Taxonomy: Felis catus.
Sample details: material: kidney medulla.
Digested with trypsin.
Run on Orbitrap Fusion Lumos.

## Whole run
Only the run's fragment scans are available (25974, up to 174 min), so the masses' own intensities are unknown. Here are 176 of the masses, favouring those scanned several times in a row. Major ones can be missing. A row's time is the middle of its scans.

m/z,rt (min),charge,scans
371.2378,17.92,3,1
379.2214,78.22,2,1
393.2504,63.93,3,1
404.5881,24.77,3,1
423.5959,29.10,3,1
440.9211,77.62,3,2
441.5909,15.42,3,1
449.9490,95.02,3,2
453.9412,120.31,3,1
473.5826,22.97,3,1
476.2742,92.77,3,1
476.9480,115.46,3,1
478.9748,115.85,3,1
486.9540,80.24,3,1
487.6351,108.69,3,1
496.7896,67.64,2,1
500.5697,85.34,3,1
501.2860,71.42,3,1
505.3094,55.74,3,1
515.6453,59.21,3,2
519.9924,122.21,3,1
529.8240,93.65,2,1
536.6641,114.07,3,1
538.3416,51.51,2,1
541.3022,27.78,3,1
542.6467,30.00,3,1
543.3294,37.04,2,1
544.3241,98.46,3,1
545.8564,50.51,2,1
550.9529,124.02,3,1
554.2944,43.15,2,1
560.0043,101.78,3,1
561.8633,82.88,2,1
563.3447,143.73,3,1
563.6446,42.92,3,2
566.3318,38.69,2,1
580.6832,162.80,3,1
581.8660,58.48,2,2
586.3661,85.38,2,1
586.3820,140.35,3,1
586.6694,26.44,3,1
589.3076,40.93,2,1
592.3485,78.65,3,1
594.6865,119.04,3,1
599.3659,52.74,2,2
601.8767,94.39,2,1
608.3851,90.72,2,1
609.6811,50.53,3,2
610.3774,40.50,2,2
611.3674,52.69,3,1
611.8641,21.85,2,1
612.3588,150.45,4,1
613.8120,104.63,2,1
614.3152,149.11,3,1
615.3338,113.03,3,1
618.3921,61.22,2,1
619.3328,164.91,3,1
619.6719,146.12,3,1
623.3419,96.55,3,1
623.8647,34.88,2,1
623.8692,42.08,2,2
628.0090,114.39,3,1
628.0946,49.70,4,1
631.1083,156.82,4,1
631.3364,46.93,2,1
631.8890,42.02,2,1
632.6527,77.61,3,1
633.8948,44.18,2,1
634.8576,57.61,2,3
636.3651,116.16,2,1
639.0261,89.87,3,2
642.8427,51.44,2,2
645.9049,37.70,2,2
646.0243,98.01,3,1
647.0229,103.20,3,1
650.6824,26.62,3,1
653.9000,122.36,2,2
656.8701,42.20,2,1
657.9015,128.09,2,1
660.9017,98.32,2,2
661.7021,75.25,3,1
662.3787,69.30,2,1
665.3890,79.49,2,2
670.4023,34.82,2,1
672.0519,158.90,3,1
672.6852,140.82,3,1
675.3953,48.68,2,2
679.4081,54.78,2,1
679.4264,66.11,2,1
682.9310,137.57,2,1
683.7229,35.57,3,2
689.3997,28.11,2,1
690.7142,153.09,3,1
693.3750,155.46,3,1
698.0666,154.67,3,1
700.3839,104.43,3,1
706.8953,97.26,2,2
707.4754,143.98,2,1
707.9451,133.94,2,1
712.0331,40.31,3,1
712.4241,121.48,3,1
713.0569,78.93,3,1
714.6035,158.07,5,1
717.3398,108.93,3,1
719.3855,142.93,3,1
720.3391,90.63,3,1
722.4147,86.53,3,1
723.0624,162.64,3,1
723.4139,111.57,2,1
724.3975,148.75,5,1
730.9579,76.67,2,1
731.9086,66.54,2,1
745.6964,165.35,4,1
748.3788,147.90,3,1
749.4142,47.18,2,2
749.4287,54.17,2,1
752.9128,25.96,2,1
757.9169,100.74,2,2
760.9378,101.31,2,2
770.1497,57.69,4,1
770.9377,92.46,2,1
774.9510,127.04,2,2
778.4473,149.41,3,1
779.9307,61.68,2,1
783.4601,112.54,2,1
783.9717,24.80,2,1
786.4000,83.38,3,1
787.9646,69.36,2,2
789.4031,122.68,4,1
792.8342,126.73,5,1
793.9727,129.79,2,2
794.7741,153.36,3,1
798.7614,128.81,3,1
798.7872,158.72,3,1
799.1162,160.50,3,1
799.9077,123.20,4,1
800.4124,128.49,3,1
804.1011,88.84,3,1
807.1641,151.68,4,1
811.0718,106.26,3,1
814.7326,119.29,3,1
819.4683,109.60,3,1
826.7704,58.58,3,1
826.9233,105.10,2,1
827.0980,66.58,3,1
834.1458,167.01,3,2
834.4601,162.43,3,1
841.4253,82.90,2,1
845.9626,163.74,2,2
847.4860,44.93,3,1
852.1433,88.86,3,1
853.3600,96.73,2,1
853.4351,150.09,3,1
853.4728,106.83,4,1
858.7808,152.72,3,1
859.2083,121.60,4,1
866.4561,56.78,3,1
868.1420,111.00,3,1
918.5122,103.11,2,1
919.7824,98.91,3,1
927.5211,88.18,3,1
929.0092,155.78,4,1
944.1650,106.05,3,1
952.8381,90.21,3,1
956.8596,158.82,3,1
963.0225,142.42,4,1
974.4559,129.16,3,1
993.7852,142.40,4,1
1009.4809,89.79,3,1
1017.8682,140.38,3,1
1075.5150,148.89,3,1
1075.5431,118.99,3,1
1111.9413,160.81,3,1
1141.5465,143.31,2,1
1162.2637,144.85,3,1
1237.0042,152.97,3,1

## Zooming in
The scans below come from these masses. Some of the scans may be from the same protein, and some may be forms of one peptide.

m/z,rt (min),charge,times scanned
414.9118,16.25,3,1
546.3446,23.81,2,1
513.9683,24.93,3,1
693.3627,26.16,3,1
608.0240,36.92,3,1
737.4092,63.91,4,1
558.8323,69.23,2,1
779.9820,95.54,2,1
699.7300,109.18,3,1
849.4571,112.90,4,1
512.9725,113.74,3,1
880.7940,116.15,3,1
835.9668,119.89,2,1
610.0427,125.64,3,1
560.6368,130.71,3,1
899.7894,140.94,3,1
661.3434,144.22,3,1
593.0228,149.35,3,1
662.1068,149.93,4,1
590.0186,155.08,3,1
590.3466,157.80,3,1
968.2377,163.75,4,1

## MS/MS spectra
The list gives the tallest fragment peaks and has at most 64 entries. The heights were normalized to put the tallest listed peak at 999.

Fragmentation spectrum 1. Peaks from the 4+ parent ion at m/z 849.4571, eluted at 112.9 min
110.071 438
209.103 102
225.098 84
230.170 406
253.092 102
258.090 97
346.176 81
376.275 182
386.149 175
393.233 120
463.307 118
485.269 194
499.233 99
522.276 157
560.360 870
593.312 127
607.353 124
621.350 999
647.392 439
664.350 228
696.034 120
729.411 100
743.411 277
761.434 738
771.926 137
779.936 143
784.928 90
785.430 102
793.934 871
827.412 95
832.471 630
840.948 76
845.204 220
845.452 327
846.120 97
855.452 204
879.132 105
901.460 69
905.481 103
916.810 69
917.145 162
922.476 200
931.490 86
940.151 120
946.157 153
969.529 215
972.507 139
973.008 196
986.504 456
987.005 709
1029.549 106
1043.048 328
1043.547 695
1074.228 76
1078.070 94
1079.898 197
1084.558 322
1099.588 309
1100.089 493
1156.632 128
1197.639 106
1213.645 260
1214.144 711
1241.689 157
Best candidate: [+229.1629]-YEAAYGK[+229.1629]PFTPC[+57.0215]QLLIDHANSPSK[+229.1629] - 99%
Assignments: 621.350 is b_7^2; 793.934 is b_10^2; 560.360 is y_3; 761.434 is y_5; 1214.144 is b_17^2 13C; 987.005 is b_13^2 13C; 1043.547 is b_14^2 13C; 832.471 is y_6; 1100.089 is b_15^2 13C; 986.504 is b_13^2; 647.392 is y_4; 110.071 is H immonium; 230.170 is tag ion; 1043.048 is b_14^2; 845.452 is p-NH3^4 13C; 1084.558 is y_8; 1099.588 is b_15^2; 743.411 is b_9^2; 1213.645 is b_17^2; 664.350 is b_4; 845.204 is p-NH3^4; 969.529 is y_7; 922.476 is b_12^2; 485.269 is y_7^2; 376.275 is y_1; 386.149 is PC[+57.0215]Q internal; 917.145 is b_20^3 13C; 522.276 is b_2; 1241.689 is b_7; 593.312 is b_3; 393.233 is b_1; 463.307 is y_2; 1197.639 is y_9; 209.103 is HA internal; 253.092 is DH internal; 785.430 is b_10-H2O^2 13C; 499.233 is PC[+57.0215]QL internal; 258.090 is PC[+57.0215] internal; 827.412 is b_5; 784.928 is b_10-H2O^2; 225.098 is DH-CO internal; 346.176 is PFT internal; 916.810 is b_20^3

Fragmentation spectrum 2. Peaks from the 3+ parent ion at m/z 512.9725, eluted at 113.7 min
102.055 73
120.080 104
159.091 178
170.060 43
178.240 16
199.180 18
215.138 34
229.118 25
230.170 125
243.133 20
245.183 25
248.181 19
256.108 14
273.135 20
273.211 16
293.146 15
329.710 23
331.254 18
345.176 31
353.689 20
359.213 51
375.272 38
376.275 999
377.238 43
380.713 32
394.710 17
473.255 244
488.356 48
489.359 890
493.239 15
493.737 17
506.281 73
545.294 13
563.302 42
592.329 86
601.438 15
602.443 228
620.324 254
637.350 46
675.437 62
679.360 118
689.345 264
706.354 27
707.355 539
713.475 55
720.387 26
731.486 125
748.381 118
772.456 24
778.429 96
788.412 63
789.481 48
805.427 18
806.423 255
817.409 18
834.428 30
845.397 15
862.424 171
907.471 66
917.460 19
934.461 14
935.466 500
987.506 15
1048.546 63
Best candidate: [+229.1629]-FEGGSVELLK[+229.1629] - 99%
Assignments: 376.275 is y_1; 489.359 is y_2; 707.355 is b_5; 935.466 is b_7; 689.345 is b_5-H2O; 806.423 is b_6; 620.324 is b_4; 602.443 is y_3; 731.486 is y_4; 230.170 is tag ion; 679.360 is a_5; 120.080 is F immonium; 778.429 is a_6; 592.329 is a_4; 506.281 is b_2; 102.055 is E immonium; 907.471 is a_7; 1048.546 is b_8; 788.412 is b_6-H2O; 713.475 is y_4-H2O; 377.238 is b_1; 563.302 is b_3; 215.138 is EL-CO internal; 245.183 is y_2^2; 229.118 is VE internal; 243.133 is EL internal; 917.460 is b_7-H2O; 545.294 is b_3-H2O

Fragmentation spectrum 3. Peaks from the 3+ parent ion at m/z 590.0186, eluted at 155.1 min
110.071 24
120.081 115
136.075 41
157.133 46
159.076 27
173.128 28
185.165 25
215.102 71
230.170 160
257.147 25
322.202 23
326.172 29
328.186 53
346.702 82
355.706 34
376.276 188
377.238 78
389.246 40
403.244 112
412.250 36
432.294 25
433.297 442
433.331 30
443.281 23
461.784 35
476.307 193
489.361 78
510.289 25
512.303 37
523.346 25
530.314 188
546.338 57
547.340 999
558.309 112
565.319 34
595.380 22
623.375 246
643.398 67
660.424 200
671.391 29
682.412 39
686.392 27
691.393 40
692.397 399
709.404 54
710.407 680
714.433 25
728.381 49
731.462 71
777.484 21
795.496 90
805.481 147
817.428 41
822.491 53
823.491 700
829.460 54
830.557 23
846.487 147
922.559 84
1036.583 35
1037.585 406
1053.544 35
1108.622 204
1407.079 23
Best candidate: [+229.1629]-FVFSLVDAINGK[+229.1629] - 99%
Assignments: 547.340 is y_3; 823.491 is b_5; 710.407 is b_4; 433.297 is y_2; 1037.585 is b_7; 692.397 is b_4-H2O; 623.375 is b_3; 1108.622 is b_8; 660.424 is y_4; 476.307 is b_2; 376.276 is y_1; 530.314 is y_3-NH3; 230.170 is tag ion; 846.487 is y_6; 805.481 is b_5-H2O; 120.081 is F immonium; 795.496 is a_5; 922.559 is b_6; 377.238 is b_1; 731.462 is y_5; 215.102 is VD internal; 643.398 is y_4-NH3; 829.460 is y_6-NH3; 328.186 is LVD internal; 682.412 is a_4; 714.433 is y_5-NH3; 322.202 is y_4-NH3^2; 595.380 is a_3

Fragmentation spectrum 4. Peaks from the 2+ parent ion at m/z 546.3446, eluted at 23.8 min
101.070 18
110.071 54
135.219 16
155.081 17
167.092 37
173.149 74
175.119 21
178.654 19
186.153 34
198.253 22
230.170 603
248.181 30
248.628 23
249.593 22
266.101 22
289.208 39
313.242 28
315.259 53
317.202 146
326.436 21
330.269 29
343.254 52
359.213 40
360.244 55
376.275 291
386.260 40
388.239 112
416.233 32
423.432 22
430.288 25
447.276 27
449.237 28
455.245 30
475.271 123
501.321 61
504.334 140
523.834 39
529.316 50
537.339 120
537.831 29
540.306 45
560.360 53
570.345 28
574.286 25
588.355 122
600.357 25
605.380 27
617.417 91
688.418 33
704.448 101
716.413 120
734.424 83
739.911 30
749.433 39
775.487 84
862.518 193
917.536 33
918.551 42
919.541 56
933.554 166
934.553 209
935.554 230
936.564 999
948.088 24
Best candidate: [+229.1629]-SALSGAK[+229.1629] - 90%
Assignments: 230.170 is tag ion; 376.275 is y_1; 317.202 is b_1; 504.334 is y_3; 588.355 is b_4; 537.339 is p-H2O^2; 716.413 is b_6; 388.239 is b_2; 704.448 is y_5; 775.487 is y_6; 501.321 is b_3; 360.244 is a_2; 560.360 is a_4; 289.208 is a_1; 688.418 is a_6; 537.831 is p-NH3^2; 570.345 is b_4-H2O; 430.288 is y_2-NH3

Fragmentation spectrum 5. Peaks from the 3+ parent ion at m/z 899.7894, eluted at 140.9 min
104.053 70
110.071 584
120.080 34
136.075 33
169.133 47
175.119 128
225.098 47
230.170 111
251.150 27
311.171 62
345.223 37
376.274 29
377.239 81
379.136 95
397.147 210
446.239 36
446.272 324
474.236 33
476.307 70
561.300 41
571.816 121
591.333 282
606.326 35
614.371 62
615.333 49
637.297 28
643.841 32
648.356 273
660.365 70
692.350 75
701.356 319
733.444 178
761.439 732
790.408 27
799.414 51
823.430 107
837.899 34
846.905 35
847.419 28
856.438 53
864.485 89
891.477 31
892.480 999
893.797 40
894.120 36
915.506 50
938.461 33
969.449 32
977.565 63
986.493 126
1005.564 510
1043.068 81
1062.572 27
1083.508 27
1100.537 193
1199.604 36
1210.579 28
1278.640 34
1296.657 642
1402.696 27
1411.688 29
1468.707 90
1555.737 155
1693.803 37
Best candidate: [+229.1629]-FVDGLMIHSGDPVNYYVDTAVR - 99%
Assignments: 892.480 is b_6; 761.439 is b_5; 1296.657 is y_11; 110.071 is H immonium; 1005.564 is b_7; 446.272 is y_4; 701.356 is b_11^2; 591.333 is b_3; 648.356 is b_4; 397.147 is HSGD internal; 1100.537 is y_9; 733.444 is a_5; 1555.737 is y_14; 175.119 is y_1; 986.493 is y_8; 571.816 is b_8^2; 230.170 is tag ion; 823.430 is y_7; 1468.707 is y_13; 864.485 is a_6; 377.239 is b_1; 692.350 is b_11-H2O^2; 104.053 is M immonium; 476.307 is b_2; 660.365 is y_6; 977.565 is a_7; 311.171 is PVN internal; 856.438 is b_14^2; 799.414 is b_13^2; 615.333 is b_9^2; 225.098 is HS internal; 561.300 is y_5; 345.223 is y_3; 894.120 is p-NH3^3; 1199.604 is y_10; 606.326 is b_9-H2O^2; 846.905 is y_15^2; 120.080 is F immonium; 837.899 is y_15-H2O^2; 1278.640 is y_11-H2O; 474.236 is PVNY internal; 136.075 is Y immonium; 643.841 is b_10^2; 1411.688 is y_12; 637.297 is PVNYY internal; 790.408 is b_13-H2O^2; 1083.508 is y_9-NH3; 251.150 is IH internal

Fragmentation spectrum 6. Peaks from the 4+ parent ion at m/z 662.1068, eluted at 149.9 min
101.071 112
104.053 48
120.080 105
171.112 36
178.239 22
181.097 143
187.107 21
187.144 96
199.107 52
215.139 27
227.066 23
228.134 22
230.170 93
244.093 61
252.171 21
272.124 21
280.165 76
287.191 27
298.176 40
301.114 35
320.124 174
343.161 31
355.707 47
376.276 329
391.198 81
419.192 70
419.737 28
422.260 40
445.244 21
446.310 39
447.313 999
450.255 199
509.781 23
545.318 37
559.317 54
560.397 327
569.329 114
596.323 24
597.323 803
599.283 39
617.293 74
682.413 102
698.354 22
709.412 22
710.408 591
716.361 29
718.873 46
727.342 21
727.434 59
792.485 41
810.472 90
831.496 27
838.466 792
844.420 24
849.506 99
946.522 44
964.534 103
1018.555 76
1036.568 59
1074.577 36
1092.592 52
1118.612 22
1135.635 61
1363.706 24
Best candidate: [+229.1629]-GYFIQPTVFGDVQDGMTIAK[+229.1629] - 99%
Assignments: 447.313 is y_2; 597.323 is b_3; 838.466 is b_5; 710.408 is b_4; 376.276 is y_1; 560.397 is y_3; 450.255 is b_2; 320.124 is FGD internal; 181.097 is PT-H2O internal; 569.329 is a_3; 101.071 is Q immonium; 120.080 is F immonium; 964.534 is y_7; 682.413 is a_4; 849.506 is y_6; 187.144 is TI-CO internal; 230.170 is tag ion; 810.472 is a_5; 1018.555 is b_7-H2O; 280.165 is PTV-H2O internal; 617.293 is PTVFGD internal; 419.192 is VFGD internal; 244.093 is QD internal; 1135.635 is b_8; 1036.568 is b_7; 1092.592 is y_8; 199.107 is PT internal; 104.053 is M immonium; 946.522 is y_7-H2O; 792.485 is y_5; 298.176 is PTV internal; 422.260 is a_2; 171.112 is PT-CO internal; 1074.577 is y_8-H2O; 301.114 is QDG internal; 343.161 is DVQ internal; 287.191 is b_1; 831.496 is y_6-H2O; 215.139 is TI internal; 1363.706 is y_11; 1118.612 is b_8-NH3; 228.134 is VQ internal; 272.124 is GDV internal; 445.244 is PTVF internal

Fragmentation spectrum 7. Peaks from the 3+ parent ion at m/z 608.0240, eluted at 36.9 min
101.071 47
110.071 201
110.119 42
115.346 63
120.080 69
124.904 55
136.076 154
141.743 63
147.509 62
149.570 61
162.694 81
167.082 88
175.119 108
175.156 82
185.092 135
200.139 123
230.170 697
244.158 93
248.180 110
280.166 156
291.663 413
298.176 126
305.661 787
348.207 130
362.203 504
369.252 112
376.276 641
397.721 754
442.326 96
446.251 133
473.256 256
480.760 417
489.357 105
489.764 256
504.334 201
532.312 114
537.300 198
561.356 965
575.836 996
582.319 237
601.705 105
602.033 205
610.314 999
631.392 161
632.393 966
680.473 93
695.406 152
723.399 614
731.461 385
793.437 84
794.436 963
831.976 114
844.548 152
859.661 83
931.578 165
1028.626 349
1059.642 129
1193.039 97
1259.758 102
Best candidate: [+229.1629]-ENHLAPSLVAGQK[+229.1629] - 99%
Assignments: 610.314 is b_3; 632.393 is y_4; 561.356 is y_3; 794.436 is b_5; 305.661 is b_3^2; 397.721 is b_5^2; 230.170 is tag ion; 376.276 is y_1; 723.399 is b_4; 362.203 is b_4^2; 480.760 is b_7-H2O^2; 731.461 is y_5; 1028.626 is y_8; 489.764 is b_7^2; 473.256 is b_2; 582.319 is a_3; 504.334 is y_2; 110.071 is H immonium; 537.300 is b_8-H2O^2; 931.578 is y_7; 280.166 is PSL-H2O internal; 844.548 is y_6; 695.406 is a_4; 185.092 is PS internal; 446.251 is b_6^2; 298.176 is PSL internal; 244.158 is y_2-NH3^2; 167.082 is PS-H2O internal; 101.071 is Q immonium

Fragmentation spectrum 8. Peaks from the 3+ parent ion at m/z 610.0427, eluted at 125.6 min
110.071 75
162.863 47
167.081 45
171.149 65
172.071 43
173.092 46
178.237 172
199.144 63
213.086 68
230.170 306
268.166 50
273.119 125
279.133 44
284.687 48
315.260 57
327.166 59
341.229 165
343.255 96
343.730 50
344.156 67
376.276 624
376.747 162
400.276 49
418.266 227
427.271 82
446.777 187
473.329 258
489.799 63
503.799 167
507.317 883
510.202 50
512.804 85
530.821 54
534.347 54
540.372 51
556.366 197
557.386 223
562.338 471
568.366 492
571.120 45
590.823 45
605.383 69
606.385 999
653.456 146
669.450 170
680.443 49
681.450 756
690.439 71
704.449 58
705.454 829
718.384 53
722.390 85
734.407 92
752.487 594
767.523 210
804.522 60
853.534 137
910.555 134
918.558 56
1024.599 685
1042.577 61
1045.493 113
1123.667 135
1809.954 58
Best candidate: [+229.1629]-LGPALATGNVVVMK[+229.1629] - 99%
Assignments: 606.385 is y_3; 507.317 is y_2; 705.454 is y_4; 681.450 is b_5; 1024.599 is b_9; 376.276 is y_1; 752.487 is b_6; 568.366 is b_4; 230.170 is tag ion; 653.456 is a_5; 853.534 is b_7; 1123.667 is b_10; 910.555 is b_8; 273.119 is TGN internal; 343.255 is b_1; 344.156 is ATGN internal; 171.149 is VV-CO internal; 199.144 is VV internal; 804.522 is y_5; 315.260 is a_1; 918.558 is y_6; 540.372 is a_4; 400.276 is b_2; 173.092 is AT internal; 172.071 is GN internal

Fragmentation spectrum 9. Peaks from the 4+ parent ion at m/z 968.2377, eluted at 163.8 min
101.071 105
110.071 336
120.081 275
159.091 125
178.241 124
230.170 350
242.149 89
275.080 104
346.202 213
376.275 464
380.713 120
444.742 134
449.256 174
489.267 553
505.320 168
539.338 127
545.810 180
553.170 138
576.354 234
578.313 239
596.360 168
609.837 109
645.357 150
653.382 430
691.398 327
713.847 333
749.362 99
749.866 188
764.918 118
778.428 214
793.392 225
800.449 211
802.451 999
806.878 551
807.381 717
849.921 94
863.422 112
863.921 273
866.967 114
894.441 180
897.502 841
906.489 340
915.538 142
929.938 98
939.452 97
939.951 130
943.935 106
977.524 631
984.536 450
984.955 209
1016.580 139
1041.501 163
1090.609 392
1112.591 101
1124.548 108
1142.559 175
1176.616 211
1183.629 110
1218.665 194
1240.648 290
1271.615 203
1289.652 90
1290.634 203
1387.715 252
Best candidate: [+229.1629]-ANYLSQALQAGTVWVNC[+57.0215]YDVFGAQSPFGGYK[+229.1629] - 99%
Assignments: 897.502 is y_6; 977.524 is b_7; 376.275 is y_1; 984.536 is y_7; 653.382 is y_4; 1090.609 is b_8; 230.170 is tag ion; 906.489 is b_6; 691.398 is b_4; 1240.648 is y_10; 120.081 is F immonium; 1387.715 is y_11; 578.313 is b_3; 778.428 is b_5; 800.449 is y_5; 1218.665 is b_9; 449.256 is y_6^2; 596.360 is y_3; 553.170 is NC[+57.0215]YD internal; 539.338 is y_2; 159.091 is W immonium; 1183.629 is y_9; 101.071 is Q immonium; 275.080 is NC[+57.0215] internal; 1112.591 is y_8; 242.149 is LQ internal

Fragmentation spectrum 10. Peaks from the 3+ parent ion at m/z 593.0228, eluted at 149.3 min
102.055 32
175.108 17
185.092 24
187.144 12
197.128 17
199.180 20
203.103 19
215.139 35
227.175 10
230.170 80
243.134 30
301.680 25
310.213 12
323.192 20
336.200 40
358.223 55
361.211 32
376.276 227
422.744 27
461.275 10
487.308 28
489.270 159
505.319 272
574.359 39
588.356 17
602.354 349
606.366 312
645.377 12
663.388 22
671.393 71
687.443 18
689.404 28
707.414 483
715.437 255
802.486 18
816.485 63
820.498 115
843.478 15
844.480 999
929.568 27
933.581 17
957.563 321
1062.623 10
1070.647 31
Best candidate: [+229.1629]-MQLLEIITTEK[+229.1629] - 99%
Assignments: 844.480 is b_5; 707.414 is y_4; 602.354 is b_3; 957.563 is b_6; 606.366 is y_3; 505.319 is y_2; 715.437 is b_4; 376.276 is y_1; 489.270 is b_2; 820.498 is y_5; 230.170 is tag ion; 816.485 is a_5; 574.359 is a_3; 215.139 is IT internal; 361.211 is b_1; 102.055 is E immonium; 1070.647 is b_7; 243.134 is LE internal; 487.308 is y_2-H2O; 689.404 is y_4-H2O; 929.568 is a_6; 185.092 is TT-H2O internal; 199.180 is LL-CO internal; 203.103 is TT internal; 687.443 is a_4; 802.486 is y_5-H2O; 933.581 is y_6; 175.108 is TT-CO internal; 197.128 is IT-H2O internal; 588.356 is y_8^2; 187.144 is IT-CO internal; 227.175 is LL internal; 1062.623 is y_7; 461.275 is a_2

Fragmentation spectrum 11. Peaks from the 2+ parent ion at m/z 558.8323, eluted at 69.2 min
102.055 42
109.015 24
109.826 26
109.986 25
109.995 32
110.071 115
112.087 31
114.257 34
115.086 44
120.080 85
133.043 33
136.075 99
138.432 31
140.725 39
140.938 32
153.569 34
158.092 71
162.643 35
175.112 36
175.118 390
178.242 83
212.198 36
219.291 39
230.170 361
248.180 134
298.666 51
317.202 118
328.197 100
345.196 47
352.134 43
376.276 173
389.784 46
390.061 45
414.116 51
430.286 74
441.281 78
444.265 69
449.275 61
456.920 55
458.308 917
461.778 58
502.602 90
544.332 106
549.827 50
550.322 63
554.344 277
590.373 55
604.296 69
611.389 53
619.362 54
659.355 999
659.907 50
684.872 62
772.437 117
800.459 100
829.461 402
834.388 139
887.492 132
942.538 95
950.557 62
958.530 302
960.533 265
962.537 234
Best candidate: [+229.1629]-SLNDLGLR - 99%
Assignments: 659.355 is b_4; 458.308 is y_4; 829.461 is b_6; 175.118 is y_1; 230.170 is tag ion; 317.202 is b_1; 772.437 is b_5; 544.332 is b_3; 800.459 is y_7; 328.197 is y_3-NH3; 942.538 is b_7; 441.281 is y_4-NH3; 430.286 is b_2; 158.092 is y_1-NH3; 550.322 is p-NH3^2; 549.827 is p-H2O^2; 112.087 is R-NH3 immonium

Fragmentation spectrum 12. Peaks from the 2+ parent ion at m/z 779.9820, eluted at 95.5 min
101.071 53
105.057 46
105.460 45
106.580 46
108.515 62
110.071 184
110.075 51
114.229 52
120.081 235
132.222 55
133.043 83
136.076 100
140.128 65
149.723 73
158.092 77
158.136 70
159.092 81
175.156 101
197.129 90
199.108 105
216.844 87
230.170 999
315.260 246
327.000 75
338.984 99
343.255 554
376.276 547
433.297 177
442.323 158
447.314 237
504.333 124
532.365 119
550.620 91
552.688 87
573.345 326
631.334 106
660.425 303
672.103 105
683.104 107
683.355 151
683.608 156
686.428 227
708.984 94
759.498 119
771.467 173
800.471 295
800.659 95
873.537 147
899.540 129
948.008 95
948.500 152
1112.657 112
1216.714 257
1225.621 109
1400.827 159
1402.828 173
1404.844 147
Best candidate: [+229.1629]-ITEINVGGVAK[+229.1629] - 99%
Assignments: 230.170 is tag ion; 343.255 is b_1; 376.276 is y_1; 573.345 is b_3; 660.425 is y_5; 800.471 is b_5; 1216.714 is y_10; 315.260 is a_1; 447.314 is y_2; 686.428 is b_4; 771.467 is p-NH3^2; 873.537 is y_7; 899.540 is b_6; 759.498 is y_6; 1112.657 is b_9

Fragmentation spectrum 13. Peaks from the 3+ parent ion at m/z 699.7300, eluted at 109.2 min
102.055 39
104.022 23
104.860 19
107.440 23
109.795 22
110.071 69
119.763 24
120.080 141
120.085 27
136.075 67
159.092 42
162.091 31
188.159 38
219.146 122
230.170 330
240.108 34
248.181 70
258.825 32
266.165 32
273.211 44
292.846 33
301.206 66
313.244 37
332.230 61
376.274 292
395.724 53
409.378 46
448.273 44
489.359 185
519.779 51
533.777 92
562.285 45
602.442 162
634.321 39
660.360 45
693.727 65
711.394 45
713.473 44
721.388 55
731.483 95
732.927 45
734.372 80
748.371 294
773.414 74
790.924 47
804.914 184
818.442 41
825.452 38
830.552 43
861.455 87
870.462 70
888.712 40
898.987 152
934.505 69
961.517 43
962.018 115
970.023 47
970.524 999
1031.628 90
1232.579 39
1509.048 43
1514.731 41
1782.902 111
Relative to scan 2, the neutral mass is about 560.27 Da heavier. Recurring here: scan 2's y_1, y_2, y_3 and y_4.
Best candidate: [+229.1629]-AFGERFEGGSVELLK[+229.1629] - 99%
Assignments: 230.170 is tag ion; 748.371 is b_12^2; 376.274 is y_1; 489.359 is y_2; 804.914 is b_13^2; 602.442 is y_3; 898.987 is y_14^2; 120.080 is F immonium; 731.483 is y_4; 533.777 is b_7^2; 1031.628 is y_8; 861.455 is b_14^2; 773.414 is b_5-NH3; 301.206 is b_1; 693.727 is p-H2O^3; 395.724 is b_5^2; 562.285 is b_8^2; 273.211 is a_1; 448.273 is b_2; 713.473 is y_4-H2O; 830.552 is y_5; 634.321 is b_10^2; 102.055 is E immonium; 825.452 is y_13^2

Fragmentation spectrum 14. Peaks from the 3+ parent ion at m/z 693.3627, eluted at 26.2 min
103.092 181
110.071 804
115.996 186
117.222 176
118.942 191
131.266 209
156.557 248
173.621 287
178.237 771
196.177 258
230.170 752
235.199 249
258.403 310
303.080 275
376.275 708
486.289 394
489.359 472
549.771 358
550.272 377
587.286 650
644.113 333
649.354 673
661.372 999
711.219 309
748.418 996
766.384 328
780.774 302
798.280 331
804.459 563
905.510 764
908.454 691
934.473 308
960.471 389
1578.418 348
Best candidate: [+229.1629]-GQAYVC[+57.0215]HQTGEELK[+229.1629] - 99%
Assignments: 748.418 is b_5; 110.071 is H immonium; 905.510 is y_6; 230.170 is tag ion; 376.275 is y_1; 908.454 is b_6; 649.354 is b_4; 587.286 is b_8^2; 804.459 is y_5; 489.359 is y_2; 486.289 is b_3

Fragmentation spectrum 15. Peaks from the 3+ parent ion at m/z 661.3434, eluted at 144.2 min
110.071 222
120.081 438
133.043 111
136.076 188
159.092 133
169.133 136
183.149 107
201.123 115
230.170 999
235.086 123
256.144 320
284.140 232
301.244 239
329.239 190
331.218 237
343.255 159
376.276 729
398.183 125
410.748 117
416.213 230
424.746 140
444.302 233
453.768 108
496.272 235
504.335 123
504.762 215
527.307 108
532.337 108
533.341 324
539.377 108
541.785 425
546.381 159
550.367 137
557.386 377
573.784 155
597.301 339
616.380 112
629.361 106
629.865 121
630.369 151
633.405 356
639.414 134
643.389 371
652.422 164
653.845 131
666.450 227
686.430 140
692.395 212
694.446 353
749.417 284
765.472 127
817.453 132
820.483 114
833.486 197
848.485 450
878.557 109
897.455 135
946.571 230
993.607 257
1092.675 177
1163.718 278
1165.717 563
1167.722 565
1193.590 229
Best candidate: [+229.1629]-HEPVGVC[+57.0215]GQIIPWNF - 99%
Assignments: 230.170 is tag ion; 848.485 is b_6; 120.081 is F immonium; 597.301 is b_9^2; 749.417 is b_5; 496.272 is b_2; 1193.590 is b_9; 110.071 is H immonium; 504.762 is b_7^2; 692.395 is b_4; 424.746 is b_6^2; 159.092 is W immonium; 653.845 is b_10^2; 398.183 is PWN internal; 133.043 is C(cam) immonium

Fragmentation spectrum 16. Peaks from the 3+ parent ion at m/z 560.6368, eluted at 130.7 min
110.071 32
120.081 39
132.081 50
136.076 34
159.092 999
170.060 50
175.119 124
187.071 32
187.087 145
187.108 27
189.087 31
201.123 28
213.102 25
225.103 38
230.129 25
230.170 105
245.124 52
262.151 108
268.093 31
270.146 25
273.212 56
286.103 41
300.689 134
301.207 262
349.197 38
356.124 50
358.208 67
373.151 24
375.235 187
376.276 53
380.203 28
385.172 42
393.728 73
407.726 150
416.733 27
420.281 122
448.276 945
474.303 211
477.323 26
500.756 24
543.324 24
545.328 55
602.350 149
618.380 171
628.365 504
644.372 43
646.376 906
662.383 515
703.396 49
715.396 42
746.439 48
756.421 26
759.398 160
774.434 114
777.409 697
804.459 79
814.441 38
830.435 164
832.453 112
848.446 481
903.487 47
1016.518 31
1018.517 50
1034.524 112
Best candidate: [+229.1629]-AFPTWADTSVLSR - 75%
Assignments: 159.092 is W immonium; 448.276 is b_2; 646.376 is b_4; 777.409 is y_7; 662.383 is y_6; 628.365 is b_4-H2O; 848.446 is y_8; 301.207 is b_1; 474.303 is y_4; 375.235 is y_3; 618.380 is a_4; 830.435 is y_8-H2O; 759.398 is y_7-H2O; 175.119 is y_1; 420.281 is a_2; 1034.524 is y_9; 832.453 is b_5; 262.151 is y_2; 230.170 is tag ion; 804.459 is a_5; 358.208 is y_3-NH3; 273.212 is a_1; 545.328 is b_3; 245.124 is y_2-NH3; 1018.517 is b_7; 903.487 is b_6; 644.372 is y_6-H2O; 120.081 is F immonium; 814.441 is b_5-H2O; 187.071 is AD internal; 189.087 is TS internal; 1016.518 is y_9-H2O; 201.123 is LS internal; 380.203 is y_7-H2O^2; 187.108 is SV internal; 543.324 is y_5-H2O; 373.151 is WAD internal

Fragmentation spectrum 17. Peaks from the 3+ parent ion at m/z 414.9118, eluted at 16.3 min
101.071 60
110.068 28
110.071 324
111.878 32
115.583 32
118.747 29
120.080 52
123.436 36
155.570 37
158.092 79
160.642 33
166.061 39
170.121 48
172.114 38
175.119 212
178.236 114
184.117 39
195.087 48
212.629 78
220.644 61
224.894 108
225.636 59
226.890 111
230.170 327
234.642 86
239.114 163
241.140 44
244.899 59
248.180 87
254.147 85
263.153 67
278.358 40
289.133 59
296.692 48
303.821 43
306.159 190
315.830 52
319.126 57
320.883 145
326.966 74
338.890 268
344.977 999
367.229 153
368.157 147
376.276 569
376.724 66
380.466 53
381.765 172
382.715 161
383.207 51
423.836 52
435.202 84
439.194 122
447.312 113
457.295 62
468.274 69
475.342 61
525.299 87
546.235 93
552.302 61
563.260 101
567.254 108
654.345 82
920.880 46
Best candidate: [+229.1629]-HTGENVK[+229.1629] - 98%
Assignments: 376.276 is y_1; 230.170 is tag ion; 110.071 is H immonium; 367.229 is b_1; 525.299 is b_3; 234.642 is b_2^2; 254.147 is b_3-H2O^2; 654.345 is b_4; 468.274 is b_2; 263.153 is b_3^2; 475.342 is y_2; 225.636 is b_2-H2O^2; 184.117 is b_1^2

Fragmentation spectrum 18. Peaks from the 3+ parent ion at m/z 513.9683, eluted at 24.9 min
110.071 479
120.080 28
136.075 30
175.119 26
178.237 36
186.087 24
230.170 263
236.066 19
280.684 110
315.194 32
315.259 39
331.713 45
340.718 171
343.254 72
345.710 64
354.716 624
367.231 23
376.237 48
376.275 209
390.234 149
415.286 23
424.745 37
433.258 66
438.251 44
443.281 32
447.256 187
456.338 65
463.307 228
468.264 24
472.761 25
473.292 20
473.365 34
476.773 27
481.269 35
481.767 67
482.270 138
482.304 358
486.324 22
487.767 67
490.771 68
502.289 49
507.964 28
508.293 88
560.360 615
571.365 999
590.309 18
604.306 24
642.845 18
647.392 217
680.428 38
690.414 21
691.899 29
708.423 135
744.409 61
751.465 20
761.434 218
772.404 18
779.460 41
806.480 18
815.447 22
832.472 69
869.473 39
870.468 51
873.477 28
Relative to scan 1, the neutral mass is about 1854.92 Da lighter. Recurring here: that scan's y_1, y_2, y_3, y_4, y_5 and y_6.
Best candidate: [+229.1629]-LIDHANSPSK[+229.1629] - 99%
Assignments: 571.365 is b_3; 354.716 is b_4^2; 560.360 is y_3; 110.071 is H immonium; 230.170 is tag ion; 463.307 is y_2; 761.434 is y_5; 647.392 is y_4; 376.275 is y_1; 447.256 is b_6^2; 390.234 is b_5^2; 708.423 is b_4; 280.684 is y_3^2; 508.293 is p-NH3^3; 343.254 is b_1; 832.472 is y_6; 490.771 is b_7^2; 481.767 is b_7-H2O^2; 456.338 is b_2; 345.710 is b_4-H2O^2; 744.409 is y_5-NH3; 438.251 is b_6-H2O^2; 779.460 is b_5; 315.259 is a_1; 680.428 is a_4; 315.194 is y_4-H2O^2; 507.964 is p-H2O^3; 186.087 is AN internal; 815.447 is y_6-NH3; 690.414 is b_4-H2O; 751.465 is a_5

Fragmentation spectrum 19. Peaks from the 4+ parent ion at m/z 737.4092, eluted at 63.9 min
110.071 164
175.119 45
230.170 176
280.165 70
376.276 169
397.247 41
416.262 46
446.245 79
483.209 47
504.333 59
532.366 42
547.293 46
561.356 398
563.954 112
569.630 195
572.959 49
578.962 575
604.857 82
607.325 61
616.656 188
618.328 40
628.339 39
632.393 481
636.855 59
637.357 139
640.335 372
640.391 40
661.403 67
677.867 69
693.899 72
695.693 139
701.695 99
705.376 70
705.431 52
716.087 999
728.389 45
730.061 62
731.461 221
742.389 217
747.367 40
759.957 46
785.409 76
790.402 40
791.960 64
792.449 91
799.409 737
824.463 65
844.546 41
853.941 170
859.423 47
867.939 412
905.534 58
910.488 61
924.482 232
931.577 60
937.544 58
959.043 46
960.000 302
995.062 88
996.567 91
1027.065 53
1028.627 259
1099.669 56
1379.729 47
Compared with scan 7, the neutral mass is about 1124.56 Da heavier. Shared peaks include that scan's y_1, y_2, y_3, y_4, y_5, y_6, y_7 and y_8. Moved by the same mass, divided by the ion's charge: that scan's b_3^2 to 867.939 (b_11^2 here), b_4^2 to 924.482 (b_12^2 here), b_5^2 to 960.000 (b_13^2 here).
Best candidate: [+229.1629]-TDTAESYK[+229.1629]ENHLAPSLVAGQK[+229.1629] - 99%
Assignments: 799.409 is b_10^2; 578.962 is b_11^3; 632.393 is y_4; 867.939 is b_11^2; 561.356 is y_3; 640.335 is b_13^3; 960.000 is b_13^2; 1028.627 is y_8; 924.482 is b_12^2; 731.461 is y_5; 742.389 is b_9^2; 616.656 is b_12^3; 230.170 is tag ion; 376.276 is y_1; 110.071 is H immonium; 701.695 is b_15^3; 446.245 is b_2; 677.867 is b_8^2; 931.577 is y_7; 504.333 is y_2; 1099.669 is y_9; 859.423 is b_11-NH3^2; 547.293 is b_3; 844.546 is y_6; 397.247 is PSLV internal; 790.402 is b_10-H2O^2; 618.328 is b_4; 747.367 is b_5

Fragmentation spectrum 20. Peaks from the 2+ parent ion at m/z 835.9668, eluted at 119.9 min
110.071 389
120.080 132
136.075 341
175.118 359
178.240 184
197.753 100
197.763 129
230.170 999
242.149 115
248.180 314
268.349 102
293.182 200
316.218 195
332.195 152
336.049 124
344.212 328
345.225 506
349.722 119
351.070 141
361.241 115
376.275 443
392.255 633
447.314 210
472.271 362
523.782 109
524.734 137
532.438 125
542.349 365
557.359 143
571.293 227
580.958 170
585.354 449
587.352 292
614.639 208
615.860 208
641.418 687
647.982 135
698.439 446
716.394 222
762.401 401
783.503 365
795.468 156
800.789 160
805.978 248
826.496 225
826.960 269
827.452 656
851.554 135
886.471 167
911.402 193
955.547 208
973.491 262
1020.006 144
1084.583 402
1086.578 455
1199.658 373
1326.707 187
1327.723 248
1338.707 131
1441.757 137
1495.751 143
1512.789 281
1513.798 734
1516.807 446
Best candidate: [+229.1629]-NQLLQEELEGLR - 99%
Assignments: 230.170 is tag ion; 827.452 is p-NH3^2; 345.225 is y_3; 1086.578 is y_9; 585.354 is b_3; 698.439 is b_4; 1084.583 is b_7; 1199.658 is y_10; 472.271 is b_2; 175.118 is y_1; 344.212 is b_1; 587.352 is y_5; 826.960 is p-H2O^2; 973.491 is y_8; 1327.723 is y_11; 826.496 is b_5; 716.394 is y_6; 955.547 is b_6; 316.218 is a_1; 1326.707 is b_9; 557.359 is a_3

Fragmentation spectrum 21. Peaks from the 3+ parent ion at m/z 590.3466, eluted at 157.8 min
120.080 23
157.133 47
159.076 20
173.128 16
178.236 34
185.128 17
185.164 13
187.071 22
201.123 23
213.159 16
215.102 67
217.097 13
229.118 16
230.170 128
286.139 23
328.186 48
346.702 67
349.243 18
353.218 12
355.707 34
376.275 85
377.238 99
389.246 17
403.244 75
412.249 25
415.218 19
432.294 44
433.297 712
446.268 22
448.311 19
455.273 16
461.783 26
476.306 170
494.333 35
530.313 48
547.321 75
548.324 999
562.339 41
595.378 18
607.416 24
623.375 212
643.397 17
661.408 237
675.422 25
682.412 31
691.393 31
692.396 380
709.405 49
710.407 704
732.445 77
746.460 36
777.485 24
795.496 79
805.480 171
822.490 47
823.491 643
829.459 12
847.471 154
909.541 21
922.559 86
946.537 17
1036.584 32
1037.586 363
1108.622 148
Compared with scan 3, this peptide measures about 0.98 Da heavier. Recurring here: that scan's b_3, b_4, b_5, b_6, b_7, b_8, y_1 and y_2. Shifted by that mass: scan 3's y_3 to 548.324, y_4 to 661.408, y_5 to 732.445, y_6 to 847.471.
Best candidate: [+229.1629]-FVFSLVDAIN[+0.9840]GK[+229.1629] - 99%
Assignments: 548.324 is y_3; 433.297 is y_2; 710.407 is b_4; 823.491 is b_5; 692.396 is b_4-H2O; 1037.586 is b_7; 661.408 is y_4; 623.375 is b_3; 805.480 is b_5-H2O; 476.306 is b_2; 847.471 is y_6; 1108.622 is b_8; 230.170 is tag ion; 377.238 is b_1; 922.559 is b_6; 376.275 is y_1; 795.496 is a_5; 732.445 is y_5; 215.102 is VD internal; 328.186 is LVD internal; 530.313 is y_8^2; 157.133 is AI-CO internal; 682.412 is a_4; 120.080 is F immonium; 201.123 is SL internal; 286.139 is VDA internal; 187.071 is DA internal; 159.076 is DA-CO internal; 448.311 is a_2; 415.218 is SLVD internal; 349.243 is a_1; 595.378 is a_3; 185.128 is AI internal; 643.397 is y_4-H2O; 946.537 is y_7; 173.128 is SL-CO internal; 229.118 is IN[+0.9840] internal; 213.159 is LV internal; 185.164 is LV-CO internal; 829.459 is y_6-H2O

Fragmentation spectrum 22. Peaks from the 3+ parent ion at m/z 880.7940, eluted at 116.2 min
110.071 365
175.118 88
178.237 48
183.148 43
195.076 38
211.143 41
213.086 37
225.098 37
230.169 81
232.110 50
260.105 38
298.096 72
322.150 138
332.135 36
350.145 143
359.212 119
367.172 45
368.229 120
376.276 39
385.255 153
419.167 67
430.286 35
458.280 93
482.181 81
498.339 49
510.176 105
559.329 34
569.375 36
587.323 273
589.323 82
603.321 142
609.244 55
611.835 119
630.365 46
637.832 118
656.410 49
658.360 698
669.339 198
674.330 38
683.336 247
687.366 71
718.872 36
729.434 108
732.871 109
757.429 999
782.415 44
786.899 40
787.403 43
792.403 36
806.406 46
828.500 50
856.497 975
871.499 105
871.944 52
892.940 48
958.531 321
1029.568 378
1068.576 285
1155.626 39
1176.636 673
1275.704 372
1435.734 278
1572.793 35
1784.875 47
Best candidate: [+229.1629]-EVEAVVPDHC[+57.0215]VFASNTSALPIR - 99%
Assignments: 757.429 is b_5; 856.497 is b_6; 658.360 is b_4; 1176.636 is y_11; 1029.568 is y_10; 1275.704 is y_12; 110.071 is H immonium; 958.531 is y_9; 1068.576 is b_8; 1435.734 is y_13; 587.323 is b_3; 683.336 is b_10^2; 385.255 is y_3; 350.145 is PDH internal; 603.321 is b_9^2; 368.229 is y_3-NH3; 359.212 is b_1; 732.871 is b_11^2; 729.434 is a_5; 510.176 is PDHC[+57.0215] internal; 871.499 is y_8; 458.280 is b_2; 175.118 is y_1; 230.169 is tag ion; 298.096 is HC[+57.0215] internal; 609.244 is PDHC[+57.0215]V internal; 232.110 is C[+57.0215]V-CO internal; 828.500 is a_6; 498.339 is y_4; 656.410 is y_6; 892.940 is y_16^2; 1784.875 is y_16; 630.365 is a_4; 806.406 is b_12^2; 787.403 is y_14^2 13C; 183.148 is LP-CO internal; 211.143 is LP internal; 786.899 is y_14^2; 260.105 is C[+57.0215]V internal; 674.330 is b_10-H2O^2; 213.086 is PD internal; 569.375 is y_5; 430.286 is a_2; 1572.793 is y_14; 559.329 is a_3

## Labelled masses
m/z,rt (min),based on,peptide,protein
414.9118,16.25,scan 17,[+229.1629]-HTGENVK[+229.1629],COBLL1
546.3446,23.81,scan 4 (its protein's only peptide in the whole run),[+229.1629]-SALSGAK[+229.1629],PLIN4 (rests on one peptide)
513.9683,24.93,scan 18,[+229.1629]-LIDHANSPSK[+229.1629],HADHA
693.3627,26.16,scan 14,[+229.1629]-GQAYVC[+57.0215]HQTGEELK[+229.1629],QARS1
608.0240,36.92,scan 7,[+229.1629]-ENHLAPSLVAGQK[+229.1629],COBLL1
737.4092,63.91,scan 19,[+229.1629]-TDTAESYK[+229.1629]ENHLAPSLVAGQK[+229.1629],COBLL1
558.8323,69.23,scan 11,[+229.1629]-SLNDLGLR,COBLL1
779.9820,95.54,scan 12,[+229.1629]-ITEINVGGVAK[+229.1629],COBLL1
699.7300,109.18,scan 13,[+229.1629]-AFGERFEGGSVELLK[+229.1629],HADHA
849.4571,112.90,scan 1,[+229.1629]-YEAAYGK[+229.1629]PFTPC[+57.0215]QLLIDHANSPSK[+229.1629],HADHA
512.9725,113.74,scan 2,[+229.1629]-FEGGSVELLK[+229.1629],HADHA
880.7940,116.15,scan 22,[+229.1629]-EVEAVVPDHC[+57.0215]VFASNTSALPIR,HADHA
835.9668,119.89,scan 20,[+229.1629]-NQLLQEELEGLR,PPL
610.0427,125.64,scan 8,[+229.1629]-LGPALATGNVVVMK[+229.1629],ALDH2
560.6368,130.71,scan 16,[+229.1629]-AFPTWADTSVLSR (uncertain),-
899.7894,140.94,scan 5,[+229.1629]-FVDGLMIHSGDPVNYYVDTAVR,RPS3
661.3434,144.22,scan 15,[+229.1629]-HEPVGVC[+57.0215]GQIIPWNF,ALDH2
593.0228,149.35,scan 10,[+229.1629]-MQLLEIITTEK[+229.1629],HADHA
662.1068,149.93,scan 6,[+229.1629]-GYFIQPTVFGDVQDGMTIAK[+229.1629],ALDH2
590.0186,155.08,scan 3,[+229.1629]-FVFSLVDAINGK[+229.1629],MDH2
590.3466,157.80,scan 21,[+229.1629]-FVFSLVDAIN[+0.9840]GK[+229.1629],MDH2
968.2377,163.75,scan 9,[+229.1629]-ANYLSQALQAGTVWVNC[+57.0215]YDVFGAQSPFGGYK[+229.1629],ALDH2

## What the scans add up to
- Scans 1, 2, 10, 13, 18 and 22: 6 peptides of enoyl-CoA hydratase (HADHA, A0ABI7XMS2). These scans cover residues 461-482, 506-516, 606-620 and 764-787 of its 791 residues.
- Scans 6, 8, 9 and 15: 4 peptides of Aldehyde dehydrogenase domain-containing protein (ALDH2, A0ABI8ADG5). These scans cover residues 173-187, 196-209, 395-414 and 456-486 of its 596 residues.
- Scans 7, 11, 12, 17 and 19: 5 peptides of Cordon-bleu ubiquitin-like domain-containing protein (COBLL1, A0ABI7ZJ39). These scans cover residues 233-240, 609-619, 638-658 and 837-843 of its 1197 residues.